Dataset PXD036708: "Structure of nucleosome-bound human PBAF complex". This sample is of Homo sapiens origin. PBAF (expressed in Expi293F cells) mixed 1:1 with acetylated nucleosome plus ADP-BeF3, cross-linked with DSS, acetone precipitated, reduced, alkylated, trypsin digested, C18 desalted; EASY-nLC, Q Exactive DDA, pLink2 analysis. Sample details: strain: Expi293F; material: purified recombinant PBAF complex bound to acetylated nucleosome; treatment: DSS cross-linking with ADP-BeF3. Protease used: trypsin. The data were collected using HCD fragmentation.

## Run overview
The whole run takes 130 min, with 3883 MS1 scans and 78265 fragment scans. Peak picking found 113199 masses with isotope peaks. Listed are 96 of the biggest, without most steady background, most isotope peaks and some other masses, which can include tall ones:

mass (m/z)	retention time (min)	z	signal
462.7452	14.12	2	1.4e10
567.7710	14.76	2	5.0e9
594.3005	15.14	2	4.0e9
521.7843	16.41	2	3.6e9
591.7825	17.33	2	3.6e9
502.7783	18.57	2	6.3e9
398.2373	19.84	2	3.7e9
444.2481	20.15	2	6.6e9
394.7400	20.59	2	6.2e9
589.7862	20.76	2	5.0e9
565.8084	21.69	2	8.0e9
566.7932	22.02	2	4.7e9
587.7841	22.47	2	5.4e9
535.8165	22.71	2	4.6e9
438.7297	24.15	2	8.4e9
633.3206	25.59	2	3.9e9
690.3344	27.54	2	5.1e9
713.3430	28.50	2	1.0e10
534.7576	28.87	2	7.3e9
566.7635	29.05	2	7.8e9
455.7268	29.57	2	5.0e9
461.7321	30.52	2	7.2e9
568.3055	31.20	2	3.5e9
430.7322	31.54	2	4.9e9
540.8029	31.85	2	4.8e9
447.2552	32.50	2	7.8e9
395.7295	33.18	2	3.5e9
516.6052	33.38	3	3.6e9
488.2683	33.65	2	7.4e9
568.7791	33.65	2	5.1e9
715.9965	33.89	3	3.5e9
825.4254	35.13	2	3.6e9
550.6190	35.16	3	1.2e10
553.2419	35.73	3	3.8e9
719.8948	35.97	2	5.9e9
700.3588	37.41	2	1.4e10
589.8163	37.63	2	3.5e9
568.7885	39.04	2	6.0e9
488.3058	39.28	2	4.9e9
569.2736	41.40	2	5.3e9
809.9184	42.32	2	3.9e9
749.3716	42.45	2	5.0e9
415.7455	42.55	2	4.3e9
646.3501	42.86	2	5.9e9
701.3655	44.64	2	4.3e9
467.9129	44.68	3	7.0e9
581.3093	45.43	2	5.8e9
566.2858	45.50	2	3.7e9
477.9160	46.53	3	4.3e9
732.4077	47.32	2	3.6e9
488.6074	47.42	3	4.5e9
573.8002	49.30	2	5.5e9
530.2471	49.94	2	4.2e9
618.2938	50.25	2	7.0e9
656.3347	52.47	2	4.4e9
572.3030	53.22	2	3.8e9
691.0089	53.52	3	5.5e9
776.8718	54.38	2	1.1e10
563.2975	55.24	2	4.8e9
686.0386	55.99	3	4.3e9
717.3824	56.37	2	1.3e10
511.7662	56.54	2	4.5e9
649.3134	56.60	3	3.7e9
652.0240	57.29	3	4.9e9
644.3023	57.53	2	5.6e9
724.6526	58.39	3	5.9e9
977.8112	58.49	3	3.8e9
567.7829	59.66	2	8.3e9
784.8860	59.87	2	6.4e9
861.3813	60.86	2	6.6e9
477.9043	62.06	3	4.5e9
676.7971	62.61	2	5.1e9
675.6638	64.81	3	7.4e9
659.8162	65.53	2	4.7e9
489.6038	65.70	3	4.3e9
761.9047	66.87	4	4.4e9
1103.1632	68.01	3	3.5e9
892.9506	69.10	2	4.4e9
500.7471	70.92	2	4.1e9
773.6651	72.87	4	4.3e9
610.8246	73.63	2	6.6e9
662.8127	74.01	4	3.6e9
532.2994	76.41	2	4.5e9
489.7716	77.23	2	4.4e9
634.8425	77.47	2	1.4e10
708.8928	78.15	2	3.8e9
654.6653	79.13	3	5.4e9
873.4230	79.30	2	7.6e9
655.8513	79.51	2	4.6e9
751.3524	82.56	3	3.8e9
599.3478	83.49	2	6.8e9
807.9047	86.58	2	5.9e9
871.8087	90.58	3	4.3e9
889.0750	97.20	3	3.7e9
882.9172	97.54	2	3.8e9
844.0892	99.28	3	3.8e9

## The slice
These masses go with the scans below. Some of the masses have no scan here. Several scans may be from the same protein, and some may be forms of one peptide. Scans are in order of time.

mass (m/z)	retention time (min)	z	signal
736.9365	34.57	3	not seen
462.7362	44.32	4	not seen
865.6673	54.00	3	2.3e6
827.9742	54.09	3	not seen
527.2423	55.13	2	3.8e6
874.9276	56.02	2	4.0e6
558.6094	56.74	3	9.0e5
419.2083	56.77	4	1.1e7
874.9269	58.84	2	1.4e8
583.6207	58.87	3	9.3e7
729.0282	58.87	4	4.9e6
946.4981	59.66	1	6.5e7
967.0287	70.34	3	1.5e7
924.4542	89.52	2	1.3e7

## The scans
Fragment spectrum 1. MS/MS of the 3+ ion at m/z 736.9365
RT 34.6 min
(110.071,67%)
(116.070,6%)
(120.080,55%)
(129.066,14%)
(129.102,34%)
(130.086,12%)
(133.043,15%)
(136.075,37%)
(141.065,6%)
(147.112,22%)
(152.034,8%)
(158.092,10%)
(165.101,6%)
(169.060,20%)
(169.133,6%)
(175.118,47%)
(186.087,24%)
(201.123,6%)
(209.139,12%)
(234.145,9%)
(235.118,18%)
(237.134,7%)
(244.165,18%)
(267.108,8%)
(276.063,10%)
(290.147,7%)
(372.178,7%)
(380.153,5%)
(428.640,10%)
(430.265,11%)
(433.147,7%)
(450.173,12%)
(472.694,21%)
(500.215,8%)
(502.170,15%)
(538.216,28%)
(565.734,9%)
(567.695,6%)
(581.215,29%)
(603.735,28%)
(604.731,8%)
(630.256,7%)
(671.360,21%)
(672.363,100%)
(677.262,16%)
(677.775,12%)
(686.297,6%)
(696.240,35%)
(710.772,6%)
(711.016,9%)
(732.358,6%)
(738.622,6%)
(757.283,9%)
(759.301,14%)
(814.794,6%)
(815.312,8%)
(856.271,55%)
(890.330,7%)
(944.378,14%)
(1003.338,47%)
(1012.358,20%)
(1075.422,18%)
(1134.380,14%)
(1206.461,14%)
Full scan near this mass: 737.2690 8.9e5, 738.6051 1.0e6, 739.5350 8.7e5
Assignments: y1 at 175.118 | y2 at 290.147 | y3 at 450.173 | y4 at 581.215 | y5 at 696.240 | y6 at 856.271 | y6 2+ at 428.640 | y7 at 1003.338 | y7 2+ at 502.170 | y8 at 1134.380 | y8 2+ at 567.695 | y15 2+ at 1012.358 | b2 at 186.087 | b6 at 686.297 | b8 at 944.378 | b8 2+ at 472.694 | b9 at 1075.422 | b9 2+ at 538.216 | b10 at 1206.461 | b10 2+ at 603.735 | b11 2+ at 677.262 | b12 2+ at 757.283 | b13 2+ at 814.794 | y3-NH3 at 433.147 | b2-NH3 at 169.060 | a2 at 158.092 | internal PH at 235.118 | internal HE at 267.108 | internal C(+57.02)D at 276.063 | internal PHH at 372.178 | internal PHHEE at 630.256 | internal PHHEEE at 759.301 | imm(H) at 110.071 | imm(F) at 120.080 | imm(C(cam)) at 133.043
Peptide: GQPHHEEEMMFC(+57.02)DMC(+57.02)DR, 0.99
From: PHD finger protein 10 (PHF10, Q8WUB8)

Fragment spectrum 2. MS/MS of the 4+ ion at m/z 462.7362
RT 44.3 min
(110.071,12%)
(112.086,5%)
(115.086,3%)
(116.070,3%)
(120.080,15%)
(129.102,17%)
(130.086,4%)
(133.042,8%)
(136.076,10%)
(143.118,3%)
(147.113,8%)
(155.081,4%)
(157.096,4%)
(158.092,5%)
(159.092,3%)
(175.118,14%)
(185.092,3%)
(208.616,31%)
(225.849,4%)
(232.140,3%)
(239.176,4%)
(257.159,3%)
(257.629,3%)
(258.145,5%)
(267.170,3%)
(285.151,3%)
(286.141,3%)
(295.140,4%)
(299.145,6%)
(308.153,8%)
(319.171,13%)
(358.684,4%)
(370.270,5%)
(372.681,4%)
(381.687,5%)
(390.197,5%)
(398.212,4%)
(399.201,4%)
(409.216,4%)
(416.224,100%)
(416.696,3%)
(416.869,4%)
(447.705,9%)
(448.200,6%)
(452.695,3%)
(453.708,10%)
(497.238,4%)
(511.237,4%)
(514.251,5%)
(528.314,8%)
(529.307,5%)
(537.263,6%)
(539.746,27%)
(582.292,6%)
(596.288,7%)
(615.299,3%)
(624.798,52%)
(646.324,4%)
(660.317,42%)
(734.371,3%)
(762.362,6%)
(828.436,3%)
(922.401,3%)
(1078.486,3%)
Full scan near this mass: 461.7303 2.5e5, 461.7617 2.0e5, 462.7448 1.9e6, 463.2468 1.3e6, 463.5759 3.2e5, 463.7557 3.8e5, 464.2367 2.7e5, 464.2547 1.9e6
Assignments: y1 at 175.118 | y2 at 232.140 | y3 at 319.171 | y4 at 416.224 | y4 2+ at 208.616 | y5 at 529.307 | b4 at 514.251 | b4 2+ at 257.629 | b5 at 615.299 | b5 2+ at 308.153 | b6 at 762.362 | b6 2+ at 381.687 | b7 at 922.401 | b8 2+ at 511.237 | b9 at 1078.486 | b9 2+ at 539.746 | b10 2+ at 596.288 | b11 2+ at 624.798 | b11 3+ at 416.869 | b12 2+ at 660.317 | y1-NH3 at 158.092 | y4-H2O at 398.212 | y4-NH3 at 399.201 | b5-H2O 2+ at 299.145 | b6-H2O 2+ at 372.681 | b7-H2O 2+ at 452.695 | a6 at 734.371 | internal VG-CO at 129.102 | internal VG at 157.096 | internal PS at 185.092 | imm(H) at 110.071 | imm(R-NH3) at 112.086 | imm(F) at 120.080 | imm(C(cam)) at 133.042 | imm(Y) at 136.076
Peptide: RGYHTFC(+57.02)VGLGAIPSGR, 0.99
From: PHD finger protein 10 (PHF10, Q8WUB8)

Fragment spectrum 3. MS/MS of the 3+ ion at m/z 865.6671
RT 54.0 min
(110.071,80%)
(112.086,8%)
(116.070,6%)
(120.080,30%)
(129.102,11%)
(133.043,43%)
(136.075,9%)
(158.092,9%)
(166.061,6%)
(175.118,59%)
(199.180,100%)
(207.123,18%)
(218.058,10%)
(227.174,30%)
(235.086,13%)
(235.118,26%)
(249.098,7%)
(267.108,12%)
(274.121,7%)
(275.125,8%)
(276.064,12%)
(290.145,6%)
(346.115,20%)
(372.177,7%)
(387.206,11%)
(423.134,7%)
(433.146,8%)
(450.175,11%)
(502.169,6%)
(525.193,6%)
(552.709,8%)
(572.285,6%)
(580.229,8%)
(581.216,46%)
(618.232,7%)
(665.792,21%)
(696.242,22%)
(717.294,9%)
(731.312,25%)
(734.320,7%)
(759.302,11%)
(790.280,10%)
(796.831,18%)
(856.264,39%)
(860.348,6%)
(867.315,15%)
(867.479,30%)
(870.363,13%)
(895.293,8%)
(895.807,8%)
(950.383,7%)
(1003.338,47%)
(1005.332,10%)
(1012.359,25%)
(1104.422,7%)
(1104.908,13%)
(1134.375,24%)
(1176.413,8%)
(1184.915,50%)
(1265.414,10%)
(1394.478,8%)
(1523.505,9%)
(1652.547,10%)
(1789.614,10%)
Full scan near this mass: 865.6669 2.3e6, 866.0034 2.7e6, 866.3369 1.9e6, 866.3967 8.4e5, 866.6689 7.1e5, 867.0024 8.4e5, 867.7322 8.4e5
Against scan 1, the neutral mass is about 386.19 Da heavier. Shared peaks include that scan's y3, y4, y5, y6, y7, y7 2+, y8 and y15 2+. Moved by the same mass, divided by the ion's charge: that scan's b2 to 572.285 (b5 here), b8 2+ to 665.792 (b11 2+ here), b9 2+ to 731.312 (b12 2+ here), b10 2+ to 796.831 (b13 2+ here), b11 2+ to 870.363 (b14 2+ here).
Assignments: y1 at 175.118 | y2 at 290.145 | y3 at 450.175 | y4 at 581.216 | y5 at 696.242 | y6 at 856.264 | y7 at 1003.338 | y7 2+ at 502.169 | y8 at 1134.375 | y9 at 1265.414 | y11 at 1523.505 | y12 at 1652.547 | y13 at 1789.614 | y15 2+ at 1012.359 | y17 2+ at 1104.908 | y18 2+ at 1184.915 | y18 3+ at 790.280 | b2 at 227.174 | b3 at 387.206 | b5 at 572.285 | b11 2+ at 665.792 | b12 2+ at 731.312 | b13 2+ at 796.831 | b14 2+ at 870.363 | b15 2+ at 950.383 | y1-NH3 at 158.092 | y3-NH3 at 433.146 | y18-NH3 2+ at 1176.413 | a2 at 199.180 | internal PH-CO at 207.123 | internal C(+57.02)G at 218.058 | internal PH at 235.118 | internal HE-H2O at 249.098 | internal HE at 267.108 | internal IC(+57.02) at 274.121 | internal HH at 275.125 | internal C(+57.02)D at 276.064 | internal C(+57.02)GQ at 346.115 | internal PHH at 372.177 | internal FC(+57.02)D at 423.134 | internal HEEE at 525.193 | internal PHHEEE at 759.302 | imm(H) at 110.071 | imm(R-NH3) at 112.086 | imm(F) at 120.080 | imm(C(cam)) at 133.043
Peptide: IIC(+57.02)GQPHHEEEMMFC(+57.02)DMC(+57.02)DR, 0.99
From: PHD finger protein 10 (PHF10, Q8WUB8)

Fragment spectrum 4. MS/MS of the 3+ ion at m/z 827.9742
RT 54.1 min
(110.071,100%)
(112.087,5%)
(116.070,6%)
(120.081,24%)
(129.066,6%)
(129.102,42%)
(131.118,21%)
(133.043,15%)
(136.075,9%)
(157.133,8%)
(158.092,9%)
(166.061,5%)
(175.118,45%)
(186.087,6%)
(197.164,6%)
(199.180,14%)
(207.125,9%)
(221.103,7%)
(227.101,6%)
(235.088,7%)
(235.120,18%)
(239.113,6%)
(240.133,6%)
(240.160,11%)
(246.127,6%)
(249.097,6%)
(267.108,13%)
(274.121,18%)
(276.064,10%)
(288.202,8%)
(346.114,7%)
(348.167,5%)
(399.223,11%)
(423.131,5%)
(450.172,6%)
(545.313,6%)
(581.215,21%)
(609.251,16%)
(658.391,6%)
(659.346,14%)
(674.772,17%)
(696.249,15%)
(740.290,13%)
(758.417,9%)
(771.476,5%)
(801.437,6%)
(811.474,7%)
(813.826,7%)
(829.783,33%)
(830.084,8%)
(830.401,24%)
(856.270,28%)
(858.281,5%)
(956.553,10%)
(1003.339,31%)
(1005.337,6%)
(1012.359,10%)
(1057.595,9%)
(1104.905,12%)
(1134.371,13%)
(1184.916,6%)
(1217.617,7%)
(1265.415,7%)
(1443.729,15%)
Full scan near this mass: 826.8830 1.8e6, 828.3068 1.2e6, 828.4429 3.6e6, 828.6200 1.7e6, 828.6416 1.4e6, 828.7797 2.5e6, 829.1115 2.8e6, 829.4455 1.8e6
Against scan 3, the neutral mass is about 113.08 Da lighter. Recurring here: that scan's y4, y6, y7, y8, y9, y15 2+, y17 2+ and y18 2+. Moved by the same mass, divided by the ion's charge: scan 3's b3 to 274.121 (b2 here), b11 2+ to 609.251 (b10 2+ here), b12 2+ to 674.772 (b11 2+ here), b13 2+ to 740.290 (b12 2+ here), b14 2+ to 813.826 (b13 2+ here).
Assignments: y1 at 175.118 | y3 at 450.172 | y4 at 581.215 | y6 at 856.270 | y7 at 1003.339 | y8 at 1134.371 | y9 at 1265.415 | y15 2+ at 1012.359 | y17 2+ at 1104.905 | y18 2+ at 1184.916 | b2 at 274.121 | b10 2+ at 609.251 | b11 2+ at 674.772 | b12 2+ at 740.290 | b13 2+ at 813.826 | y1-NH3 at 158.092 | a2 at 246.127 | internal GQ at 186.087 | internal PH-CO at 207.125 | internal PH at 235.120 | internal HE-CO at 239.113 | internal HE-H2O at 249.097 | internal HE at 267.108 | internal C(+57.02)D at 276.064 | internal C(+57.02)GQ at 346.114 | internal FC(+57.02)D at 423.131 | imm(H) at 110.071 | imm(R-NH3) at 112.087 | imm(F) at 120.081 | imm(C(cam)) at 133.043
Peptide: IC(+57.02)GQPHHEEEMMFC(+57.02)DMC(+57.02)DR, 0.99
From: PHD finger protein 10 (PHF10, Q8WUB8)

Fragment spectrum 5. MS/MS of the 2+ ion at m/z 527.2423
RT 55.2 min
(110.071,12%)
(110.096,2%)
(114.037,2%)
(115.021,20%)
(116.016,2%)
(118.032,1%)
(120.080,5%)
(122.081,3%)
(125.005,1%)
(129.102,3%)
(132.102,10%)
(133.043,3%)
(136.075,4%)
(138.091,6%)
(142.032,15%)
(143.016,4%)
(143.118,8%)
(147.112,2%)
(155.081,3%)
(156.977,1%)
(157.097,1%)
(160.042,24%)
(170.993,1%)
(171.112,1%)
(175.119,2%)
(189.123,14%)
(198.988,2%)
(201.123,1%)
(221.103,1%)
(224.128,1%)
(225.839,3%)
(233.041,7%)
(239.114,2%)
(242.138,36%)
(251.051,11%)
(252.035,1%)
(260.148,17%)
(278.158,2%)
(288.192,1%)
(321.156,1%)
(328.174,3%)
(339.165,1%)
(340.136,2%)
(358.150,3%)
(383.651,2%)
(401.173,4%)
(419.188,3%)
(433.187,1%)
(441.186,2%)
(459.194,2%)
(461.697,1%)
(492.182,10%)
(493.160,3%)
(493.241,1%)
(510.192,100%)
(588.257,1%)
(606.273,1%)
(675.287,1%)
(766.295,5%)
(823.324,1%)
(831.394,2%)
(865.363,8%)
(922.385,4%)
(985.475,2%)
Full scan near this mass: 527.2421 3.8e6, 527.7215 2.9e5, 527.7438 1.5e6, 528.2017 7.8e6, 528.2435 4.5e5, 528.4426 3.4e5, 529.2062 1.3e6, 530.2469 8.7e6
Assignments: y1 at 132.102 | y2 at 189.123 | y3 at 288.192 | b3 at 358.150 | b4 at 459.194 | b6 at 766.295 | b6 2+ at 383.651 | b7 at 865.363 | b7 2+ at 433.187 | b8 at 922.385 | b8 2+ at 461.697 | y2-H2O at 171.112 | b3-H2O at 340.136 | b4-H2O at 441.186 | b5-H2O at 588.257 | imm(H) at 110.071 | imm(F) at 120.080 | imm(C(cam)) at 133.043 | imm(Y) at 136.075
Peptide: GYHTFC(+57.02)VGL, 0.99
From: PHD finger protein 10 (PHF10, Q8WUB8)

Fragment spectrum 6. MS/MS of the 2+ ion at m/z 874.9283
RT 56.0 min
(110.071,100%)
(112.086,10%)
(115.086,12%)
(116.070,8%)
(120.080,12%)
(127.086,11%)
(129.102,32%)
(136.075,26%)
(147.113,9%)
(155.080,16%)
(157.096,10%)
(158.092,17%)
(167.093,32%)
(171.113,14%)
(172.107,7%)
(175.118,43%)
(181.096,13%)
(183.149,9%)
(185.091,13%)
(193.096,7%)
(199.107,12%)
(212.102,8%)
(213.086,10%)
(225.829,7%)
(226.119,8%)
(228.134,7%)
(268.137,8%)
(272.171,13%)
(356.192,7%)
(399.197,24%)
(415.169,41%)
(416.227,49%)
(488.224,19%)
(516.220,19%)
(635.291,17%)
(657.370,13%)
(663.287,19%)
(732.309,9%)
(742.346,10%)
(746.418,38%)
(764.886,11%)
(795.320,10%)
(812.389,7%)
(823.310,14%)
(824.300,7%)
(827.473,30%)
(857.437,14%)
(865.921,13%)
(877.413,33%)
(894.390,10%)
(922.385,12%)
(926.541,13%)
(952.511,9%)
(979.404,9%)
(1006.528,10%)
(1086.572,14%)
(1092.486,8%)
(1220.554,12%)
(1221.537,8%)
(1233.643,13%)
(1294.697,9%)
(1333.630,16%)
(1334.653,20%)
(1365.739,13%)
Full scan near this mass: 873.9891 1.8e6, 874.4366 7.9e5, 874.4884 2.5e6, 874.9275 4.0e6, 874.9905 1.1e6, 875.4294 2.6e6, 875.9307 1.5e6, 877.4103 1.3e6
Against scan 2, the neutral mass is about 99.07 Da lighter. Shared peaks include that scan's y1 and y4. Shifted by that mass: scan 2's b4 to 415.169 (b3 here), b5 to 516.220 (b4 here), b6 to 663.287 (b5 here), b7 to 823.310 (b6 here), b9 to 979.404 (b8 here).
Assignments: y1 at 175.118 | y4 at 416.227 | y7 at 657.370 | y9 at 827.473 | y10 at 926.541 | y11 at 1086.572 | y12 at 1233.643 | y14 2+ at 764.886 | b3 at 415.169 | b4 at 516.220 | b5 at 663.287 | b6 at 823.310 | b7 at 922.385 | b8 at 979.404 | b9 at 1092.486 | b11 at 1220.554 | b12 at 1333.630 | y1-NH3 at 158.092 | y4-NH3 at 399.197 | a2 at 193.096 | a4 at 488.224 | a5 at 635.291 | a6 at 795.320 | a7 at 894.390 | parent-H2O 2+ at 865.921 | internal VG-CO at 129.102 | internal VG at 157.096 | internal GL at 171.113 | internal PS at 185.091 | internal GLG at 228.134 | imm(H) at 110.071 | imm(R-NH3) at 112.086 | imm(F) at 120.080 | imm(Y) at 136.075
Peptide: GYH(+57.02)TFC(+57.02)VGLGAIPSGR, 0.70; or another sequence or form, 0.30
From: PHD finger protein 10 (PHF10, Q8WUB8), if the peptide is right

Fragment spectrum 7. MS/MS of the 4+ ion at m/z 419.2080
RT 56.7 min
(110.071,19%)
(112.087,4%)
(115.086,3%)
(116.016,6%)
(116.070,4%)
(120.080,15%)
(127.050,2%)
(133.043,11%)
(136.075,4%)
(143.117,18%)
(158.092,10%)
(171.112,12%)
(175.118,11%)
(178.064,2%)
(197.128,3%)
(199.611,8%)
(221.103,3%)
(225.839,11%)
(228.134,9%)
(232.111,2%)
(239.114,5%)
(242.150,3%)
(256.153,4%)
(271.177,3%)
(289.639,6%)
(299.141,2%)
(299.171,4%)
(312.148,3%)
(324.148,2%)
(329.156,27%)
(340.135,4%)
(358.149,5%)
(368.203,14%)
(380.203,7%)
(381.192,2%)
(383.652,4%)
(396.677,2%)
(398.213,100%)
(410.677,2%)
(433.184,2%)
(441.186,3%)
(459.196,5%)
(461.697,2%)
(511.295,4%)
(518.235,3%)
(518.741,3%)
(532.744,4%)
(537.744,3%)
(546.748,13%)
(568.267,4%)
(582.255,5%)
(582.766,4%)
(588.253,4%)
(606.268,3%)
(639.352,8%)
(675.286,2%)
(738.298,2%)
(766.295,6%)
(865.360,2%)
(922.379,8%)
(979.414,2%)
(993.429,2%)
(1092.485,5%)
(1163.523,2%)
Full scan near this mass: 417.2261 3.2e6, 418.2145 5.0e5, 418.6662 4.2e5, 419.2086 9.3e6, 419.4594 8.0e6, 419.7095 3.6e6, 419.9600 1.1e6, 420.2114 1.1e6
Compared with scan 5, the neutral mass is about 620.33 Da heavier. The peaks in common include scan 5's b3, b4, b6, b6 2+, b7, b7 2+, b8 and b8 2+.
Assignments: y1 at 175.118 | y4 at 398.213 | y4 2+ at 199.611 | y5 at 511.295 | y5 2+ at 256.153 | y7 at 639.352 | b3 at 358.149 | b4 at 459.196 | b5 at 606.268 | b6 at 766.295 | b6 2+ at 383.652 | b7 at 865.360 | b7 2+ at 433.184 | b8 at 922.379 | b8 2+ at 461.697 | b9 2+ at 518.235 | b10 at 1092.485 | b10 2+ at 546.748 | b11 at 1163.523 | y1-NH3 at 158.092 | y4-H2O at 380.203 | y4-NH3 at 381.192 | b3-H2O at 340.135 | b4-H2O at 441.186 | b5-H2O at 588.253 | b10-H2O 2+ at 537.744 | a6 at 738.298 | internal S(-18.01)G at 127.050 | internal GL-CO at 143.117 | internal GL at 171.112 | internal HT-H2O at 221.103 | internal GLG at 228.134 | internal HT at 239.114 | internal LGA at 242.150 | internal GLGA at 299.171 | imm(H) at 110.071 | imm(R-NH3) at 112.087 | imm(F) at 120.080 | imm(C(cam)) at 133.043 | imm(Y) at 136.075 | b9 2+ isotope at 518.741
Peptide: GYHTFC(+57.02)VGLGAIPS(-18.01)GR, 0.85; or another sequence or form, 0.15
From: PHD finger protein 10 (PHF10, Q8WUB8)

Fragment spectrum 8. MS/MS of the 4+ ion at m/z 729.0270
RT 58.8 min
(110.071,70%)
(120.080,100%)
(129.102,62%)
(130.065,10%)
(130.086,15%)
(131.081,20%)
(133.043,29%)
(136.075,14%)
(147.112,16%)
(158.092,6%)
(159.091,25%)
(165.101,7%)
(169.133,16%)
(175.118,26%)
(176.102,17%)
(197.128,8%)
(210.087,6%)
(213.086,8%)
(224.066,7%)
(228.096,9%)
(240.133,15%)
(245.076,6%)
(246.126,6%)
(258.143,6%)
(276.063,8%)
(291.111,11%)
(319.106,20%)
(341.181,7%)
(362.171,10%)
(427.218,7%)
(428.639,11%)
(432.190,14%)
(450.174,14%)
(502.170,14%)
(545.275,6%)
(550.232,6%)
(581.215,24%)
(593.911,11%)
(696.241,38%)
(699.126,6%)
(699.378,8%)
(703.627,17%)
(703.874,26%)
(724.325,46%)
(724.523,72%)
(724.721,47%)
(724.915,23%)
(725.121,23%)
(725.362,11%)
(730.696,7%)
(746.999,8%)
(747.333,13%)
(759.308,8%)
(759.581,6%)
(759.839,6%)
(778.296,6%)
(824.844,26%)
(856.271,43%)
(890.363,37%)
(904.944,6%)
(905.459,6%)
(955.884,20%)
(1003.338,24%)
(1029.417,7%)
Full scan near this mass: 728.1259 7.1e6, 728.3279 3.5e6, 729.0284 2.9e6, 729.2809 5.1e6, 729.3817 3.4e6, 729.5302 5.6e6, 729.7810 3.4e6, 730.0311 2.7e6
Relative to scan 3, the neutral mass is about 318.10 Da heavier. Shared peaks include that scan's y1, y3, y4, y5, y6, y7 and y7 2+. Moved by the same mass, divided by the ion's charge: that scan's b2 to 545.275 (b4 here), b11 2+ to 824.844 (b13 2+ here), b12 2+ to 890.363 (b14 2+ here), b13 2+ to 955.884 (b15 2+ here), b14 2+ to 1029.417 (b16 2+ here).
Assignments: y1 at 175.118 | y3 at 450.174 | y4 at 581.215 | y4 2+ at 291.111 | y5 at 696.241 | y6 at 856.271 | y6 2+ at 428.639 | y7 at 1003.338 | y7 2+ at 502.170 | b2 at 319.106 | b3 at 432.190 | b4 at 545.275 | b13 2+ at 824.844 | b13 3+ at 550.232 | b14 2+ at 890.363 | b14 3+ at 593.911 | b15 2+ at 955.884 | b16 2+ at 1029.417 | b18 3+ at 778.296 | y1-NH3 at 158.092 | a1 at 131.081 | parent-H2O 4+ at 724.523 | internal C(+57.02)D at 276.063 | internal PHHEEE at 759.308 | imm(H) at 110.071 | imm(F) at 120.080 | imm(C(cam)) at 133.043
Peptide: (+57.02)-TC(+57.02)IIC(+57.02)GQPHHEEEMMFC(+57.02)DMC(+57.02)DR, 0.80; or another sequence or form, 0.20
From: PHD finger protein 10 (PHF10, Q8WUB8), if the peptide is right

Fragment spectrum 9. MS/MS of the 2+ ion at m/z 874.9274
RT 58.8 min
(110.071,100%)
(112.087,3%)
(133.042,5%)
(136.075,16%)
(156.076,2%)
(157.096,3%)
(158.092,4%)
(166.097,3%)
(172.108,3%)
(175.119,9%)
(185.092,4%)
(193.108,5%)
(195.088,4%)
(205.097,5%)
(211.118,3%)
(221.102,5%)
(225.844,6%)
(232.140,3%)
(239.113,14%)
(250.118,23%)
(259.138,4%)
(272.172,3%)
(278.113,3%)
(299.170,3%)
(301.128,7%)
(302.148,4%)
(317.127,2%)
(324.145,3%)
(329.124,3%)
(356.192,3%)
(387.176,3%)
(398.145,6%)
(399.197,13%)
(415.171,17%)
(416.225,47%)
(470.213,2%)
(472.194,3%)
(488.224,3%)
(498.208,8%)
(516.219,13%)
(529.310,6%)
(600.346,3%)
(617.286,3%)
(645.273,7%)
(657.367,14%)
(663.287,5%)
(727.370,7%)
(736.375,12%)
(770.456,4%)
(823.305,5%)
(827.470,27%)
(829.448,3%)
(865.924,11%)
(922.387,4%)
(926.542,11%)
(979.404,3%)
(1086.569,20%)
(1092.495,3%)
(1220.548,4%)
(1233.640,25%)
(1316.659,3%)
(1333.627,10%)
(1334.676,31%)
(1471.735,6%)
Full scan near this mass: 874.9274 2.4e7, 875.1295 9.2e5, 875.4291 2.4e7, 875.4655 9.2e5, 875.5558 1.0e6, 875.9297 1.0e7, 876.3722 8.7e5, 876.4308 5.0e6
Against scan 2, this peptide measures about 99.08 Da lighter. The peaks in common include that scan's y1, y2, y4 and y5. Moved by the same mass: scan 2's b4 to 415.171 (b3 here), b5 to 516.219 (b4 here), b6 to 663.287 (b5 here), b9 to 979.404 (b8 here).
Assignments: y1 at 175.119 | y2 at 232.140 | y4 at 416.225 | y5 at 529.310 | y6 at 600.346 | y7 at 657.367 | y8 at 770.456 | y9 at 827.470 | y10 at 926.542 | y11 at 1086.569 | y12 at 1233.640 | y13 at 1334.676 | y14 at 1471.735 | y14 2+ at 736.375 | b2 at 278.113 | b3 at 415.171 | b4 at 516.219 | b5 at 663.287 | b7 at 922.387 | b8 at 979.404 | b9 at 1092.495 | b11 at 1220.548 | b12 at 1333.627 | y1-NH3 at 158.092 | y3-NH3 at 302.148 | y4-NH3 at 399.197 | y14-H2O 2+ at 727.370 | b4-H2O at 498.208 | b5-H2O at 645.273 | a2 at 250.118 | a3 at 387.176 | a4 at 488.224 | parent-H2O 2+ at 865.924 | internal VG at 157.096 | internal PS at 185.092 | internal HT-CO at 211.118 | internal HT-H2O at 221.102 | internal HT at 239.113 | internal GLGA at 299.170 | internal YH at 301.128 | internal C(+57.02)VG at 317.127 | imm(H) at 110.071 | imm(R-NH3) at 112.087 | imm(C(cam)) at 133.042 | imm(Y) at 136.075
Peptide: (+57.02)-GYHTFC(+57.02)VGLGAIPSGR, 0.70; or another sequence or form, 0.30
From: PHD finger protein 10 (PHF10, Q8WUB8), if the peptide is right

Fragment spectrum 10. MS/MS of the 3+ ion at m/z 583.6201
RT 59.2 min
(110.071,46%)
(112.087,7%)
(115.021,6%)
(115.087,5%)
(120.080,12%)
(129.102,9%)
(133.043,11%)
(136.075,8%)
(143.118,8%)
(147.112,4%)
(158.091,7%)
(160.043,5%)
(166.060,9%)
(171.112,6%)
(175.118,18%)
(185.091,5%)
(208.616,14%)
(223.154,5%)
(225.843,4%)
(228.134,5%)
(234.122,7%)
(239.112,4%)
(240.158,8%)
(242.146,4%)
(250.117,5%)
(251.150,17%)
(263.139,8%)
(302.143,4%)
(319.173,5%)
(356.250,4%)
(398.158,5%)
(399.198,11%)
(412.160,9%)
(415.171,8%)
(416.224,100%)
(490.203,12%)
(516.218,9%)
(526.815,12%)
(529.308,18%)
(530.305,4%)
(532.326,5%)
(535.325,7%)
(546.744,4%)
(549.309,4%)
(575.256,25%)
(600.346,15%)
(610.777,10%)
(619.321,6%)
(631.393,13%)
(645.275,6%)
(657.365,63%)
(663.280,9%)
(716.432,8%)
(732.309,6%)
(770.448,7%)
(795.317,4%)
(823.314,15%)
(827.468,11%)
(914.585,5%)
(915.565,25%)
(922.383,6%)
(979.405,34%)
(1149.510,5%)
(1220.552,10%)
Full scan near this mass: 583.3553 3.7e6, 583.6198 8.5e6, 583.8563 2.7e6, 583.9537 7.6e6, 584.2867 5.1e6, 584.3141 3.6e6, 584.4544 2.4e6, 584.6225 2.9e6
Assignments: y1 at 175.118 | y3 at 319.173 | y4 at 416.224 | y4 2+ at 208.616 | y5 at 529.308 | y6 at 600.346 | y7 at 657.365 | y8 at 770.448 | y9 at 827.468 | b3 at 415.171 | b4 at 516.218 | b5 at 663.280 | b6 at 823.314 | b6 2+ at 412.160 | b7 at 922.383 | b8 at 979.405 | b8 2+ at 490.203 | b9 2+ at 546.744 | b10 at 1149.510 | b10 2+ at 575.256 | b11 at 1220.552 | b11 2+ at 610.777 | y1-NH3 at 158.091 | y3-NH3 at 302.143 | y4-NH3 at 399.198 | b5-H2O at 645.275 | a2 at 250.117 | a6 at 795.317 | internal GL-CO at 143.118 | internal GL at 171.112 | internal PS at 185.091 | internal GLG at 228.134 | internal HT at 239.112 | imm(H) at 110.071 | imm(R-NH3) at 112.087 | imm(F) at 120.080 | imm(C(cam)) at 133.043 | imm(Y) at 136.075
Peptide: (+57.02)-GYHTFC(+57.02)VGLGAIPSGR, 0.35; or GYH(+57.02)TFC(+57.02)VGLGAIPSGR, 0.35; or another sequence or form, 0.30
Localization is not certain.
From: PHD finger protein 10 (PHF10, Q8WUB8), if the peptide is right

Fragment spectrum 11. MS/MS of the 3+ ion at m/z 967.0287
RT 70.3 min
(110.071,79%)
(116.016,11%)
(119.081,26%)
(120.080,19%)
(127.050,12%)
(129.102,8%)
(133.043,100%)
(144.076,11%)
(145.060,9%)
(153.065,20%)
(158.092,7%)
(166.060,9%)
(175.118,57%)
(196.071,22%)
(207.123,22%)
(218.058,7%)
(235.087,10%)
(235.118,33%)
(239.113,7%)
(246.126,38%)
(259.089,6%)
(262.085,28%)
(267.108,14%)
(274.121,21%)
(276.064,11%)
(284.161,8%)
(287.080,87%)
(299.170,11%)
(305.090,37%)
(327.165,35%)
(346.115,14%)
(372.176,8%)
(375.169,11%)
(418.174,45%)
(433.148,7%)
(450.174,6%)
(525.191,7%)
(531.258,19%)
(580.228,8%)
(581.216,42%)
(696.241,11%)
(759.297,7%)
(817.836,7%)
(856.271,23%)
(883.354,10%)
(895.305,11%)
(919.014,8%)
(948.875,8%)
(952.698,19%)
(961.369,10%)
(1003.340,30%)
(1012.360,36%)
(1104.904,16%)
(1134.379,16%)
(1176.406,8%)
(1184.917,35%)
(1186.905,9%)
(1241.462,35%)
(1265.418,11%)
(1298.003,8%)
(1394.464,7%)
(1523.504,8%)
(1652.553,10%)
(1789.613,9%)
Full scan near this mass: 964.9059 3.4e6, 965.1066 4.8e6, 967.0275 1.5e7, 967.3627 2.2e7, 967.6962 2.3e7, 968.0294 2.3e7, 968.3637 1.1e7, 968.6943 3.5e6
Relative to scan 3, the neutral mass is about 304.08 Da heavier. Shared peaks include that scan's y8, y9, y11, y12, y13, y15 2+, y17 2+ and y18 2+. Shifted by that mass, divided by the ion's charge: that scan's b2 to 531.258 (b4 here), b11 2+ to 817.836 (b13 2+ here), b12 2+ to 883.354 (b14 2+ here), b13 2+ to 948.875 (b15 2+ here).
Assignments: y1 at 175.118 | y3 at 450.174 | y4 at 581.216 | y5 at 696.241 | y6 at 856.271 | y7 at 1003.340 | y8 at 1134.379 | y9 at 1265.418 | y10 at 1394.464 | y11 at 1523.504 | y12 at 1652.553 | y13 at 1789.613 | y13 2+ at 895.305 | y15 2+ at 1012.360 | y17 2+ at 1104.904 | y18 2+ at 1184.917 | y19 2+ at 1241.462 | y20 2+ at 1298.003 | y21 3+ at 919.014 | b1 at 145.060 | b2 at 305.090 | b3 at 418.174 | b4 at 531.258 | b13 2+ at 817.836 | b14 2+ at 883.354 | b15 2+ at 948.875 | y1-NH3 at 158.092 | y3-NH3 at 433.148 | y18-NH3 2+ at 1176.406 | b2-H2O at 287.080 | internal PH-CO at 207.123 | internal C(+57.02)G at 218.058 | internal PH at 235.118 | internal HE-CO at 239.113 | internal C(+57.02)I-CO at 246.126 | internal HE at 267.108 | internal C(+57.02)I at 274.121 | internal C(+57.02)D at 276.064 | internal C(+57.02)GQ at 346.115 | internal PHH at 372.176 | internal HEEE at 525.191 | imm(H) at 110.071 | imm(F) at 120.080 | imm(C(cam)) at 133.043
Peptide: (+43.01)-TC(+57.02)IIC(+57.02)GQPHHEEEMMFC(+57.02)DMC(+57.02)DR, 0.90
From: PHD finger protein 10 (PHF10, Q8WUB8)

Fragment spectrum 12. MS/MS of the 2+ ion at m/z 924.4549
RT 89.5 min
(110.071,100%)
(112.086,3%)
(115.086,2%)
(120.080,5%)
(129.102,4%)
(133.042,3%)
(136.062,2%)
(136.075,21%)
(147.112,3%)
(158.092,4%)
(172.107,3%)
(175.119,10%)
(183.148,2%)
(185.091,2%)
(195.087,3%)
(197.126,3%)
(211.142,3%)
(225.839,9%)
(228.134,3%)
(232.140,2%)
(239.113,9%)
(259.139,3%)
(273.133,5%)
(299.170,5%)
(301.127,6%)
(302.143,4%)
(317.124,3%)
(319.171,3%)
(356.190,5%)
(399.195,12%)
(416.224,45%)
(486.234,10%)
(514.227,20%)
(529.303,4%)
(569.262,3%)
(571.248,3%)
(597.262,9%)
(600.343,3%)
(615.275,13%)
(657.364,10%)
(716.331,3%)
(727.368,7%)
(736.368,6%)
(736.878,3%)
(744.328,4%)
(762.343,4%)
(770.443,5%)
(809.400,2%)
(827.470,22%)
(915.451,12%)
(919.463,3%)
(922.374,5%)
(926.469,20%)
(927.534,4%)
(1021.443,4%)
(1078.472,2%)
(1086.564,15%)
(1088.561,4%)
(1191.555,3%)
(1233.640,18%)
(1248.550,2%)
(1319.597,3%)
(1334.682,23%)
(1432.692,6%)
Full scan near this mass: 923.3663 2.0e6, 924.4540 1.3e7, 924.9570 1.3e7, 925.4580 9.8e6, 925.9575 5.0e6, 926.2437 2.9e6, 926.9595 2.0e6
Same neutral mass as scan 2, at another charge, but 45 min later. The peaks in common include scan 2's b9, y1, y2, y3, y4 and y5.
Assignments: y1 at 175.119 | y2 at 232.140 | y3 at 319.171 | y4 at 416.224 | y5 at 529.303 | y6 at 600.343 | y7 at 657.364 | y8 at 770.443 | y9 at 827.470 | y11 at 1086.564 | y12 at 1233.640 | y13 at 1334.682 | y14 2+ at 736.368 | b8 at 1021.443 | b9 at 1078.472 | b10 at 1191.555 | b13 at 1432.692 | y1-NH3 at 158.092 | y3-NH3 at 302.143 | y4-NH3 at 399.195 | y14-H2O 2+ at 727.368 | y15-NH3 2+ at 809.400 | parent-H2O 2+ at 915.451 | internal IP-CO at 183.148 | internal PS at 185.091 | internal IP at 211.142 | internal GLG at 228.134 | internal HT at 239.113 | internal YH-CO at 273.133 | internal GLGA at 299.170 | internal YH at 301.127 | internal C(+57.02)VG at 317.124 | imm(H) at 110.071 | imm(R-NH3) at 112.086 | imm(F) at 120.080 | imm(C(cam)) at 133.042 | imm(Y) at 136.075
Peptide: RGYHTFC(+57.02)VGLGAIPSGR, 0.90
From: PHD finger protein 10 (PHF10, Q8WUB8)

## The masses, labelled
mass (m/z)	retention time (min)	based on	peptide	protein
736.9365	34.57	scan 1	GQPHHEEEMMFC(+57.02)DMC(+57.02)DR	PHF10
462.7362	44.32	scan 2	RGYHTFC(+57.02)VGLGAIPSGR	PHF10
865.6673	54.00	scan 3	IIC(+57.02)GQPHHEEEMMFC(+57.02)DMC(+57.02)DR	PHF10
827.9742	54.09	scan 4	IC(+57.02)GQPHHEEEMMFC(+57.02)DMC(+57.02)DR	PHF10
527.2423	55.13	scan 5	GYHTFC(+57.02)VGL	PHF10
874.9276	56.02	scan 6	GYH(+57.02)TFC(+57.02)VGLGAIPSGR (uncertain)	PHF10, if the peptide is right
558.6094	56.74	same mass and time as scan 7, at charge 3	GYHTFC(+57.02)VGLGAIPS(-18.01)GR	PHF10
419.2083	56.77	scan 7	GYHTFC(+57.02)VGLGAIPS(-18.01)GR	PHF10
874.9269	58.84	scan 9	(+57.02)-GYHTFC(+57.02)VGLGAIPSGR (uncertain)	PHF10, if the peptide is right
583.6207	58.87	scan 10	(+57.02)-GYHTFC(+57.02)VGLGAIPSGR (only a guess)	PHF10, if the peptide is right
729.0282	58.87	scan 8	(+57.02)-TC(+57.02)IIC(+57.02)GQPHHEEEMMFC(+57.02)DMC(+57.02)DR (uncertain)	PHF10, if the peptide is right
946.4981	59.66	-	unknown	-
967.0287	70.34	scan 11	(+43.01)-TC(+57.02)IIC(+57.02)GQPHHEEEMMFC(+57.02)DMC(+57.02)DR	PHF10
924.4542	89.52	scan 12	RGYHTFC(+57.02)VGLGAIPSGR	PHF10

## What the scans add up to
- Scans 1, 2, 3, 4, 5, 7, 11 and 12: 7 peptides of PHD finger protein 10 (PHF10, Q8WUB8). These scans cover residues 435-472 of its 498 residues. Scans 6, 8, 9 and 10 may belong here too.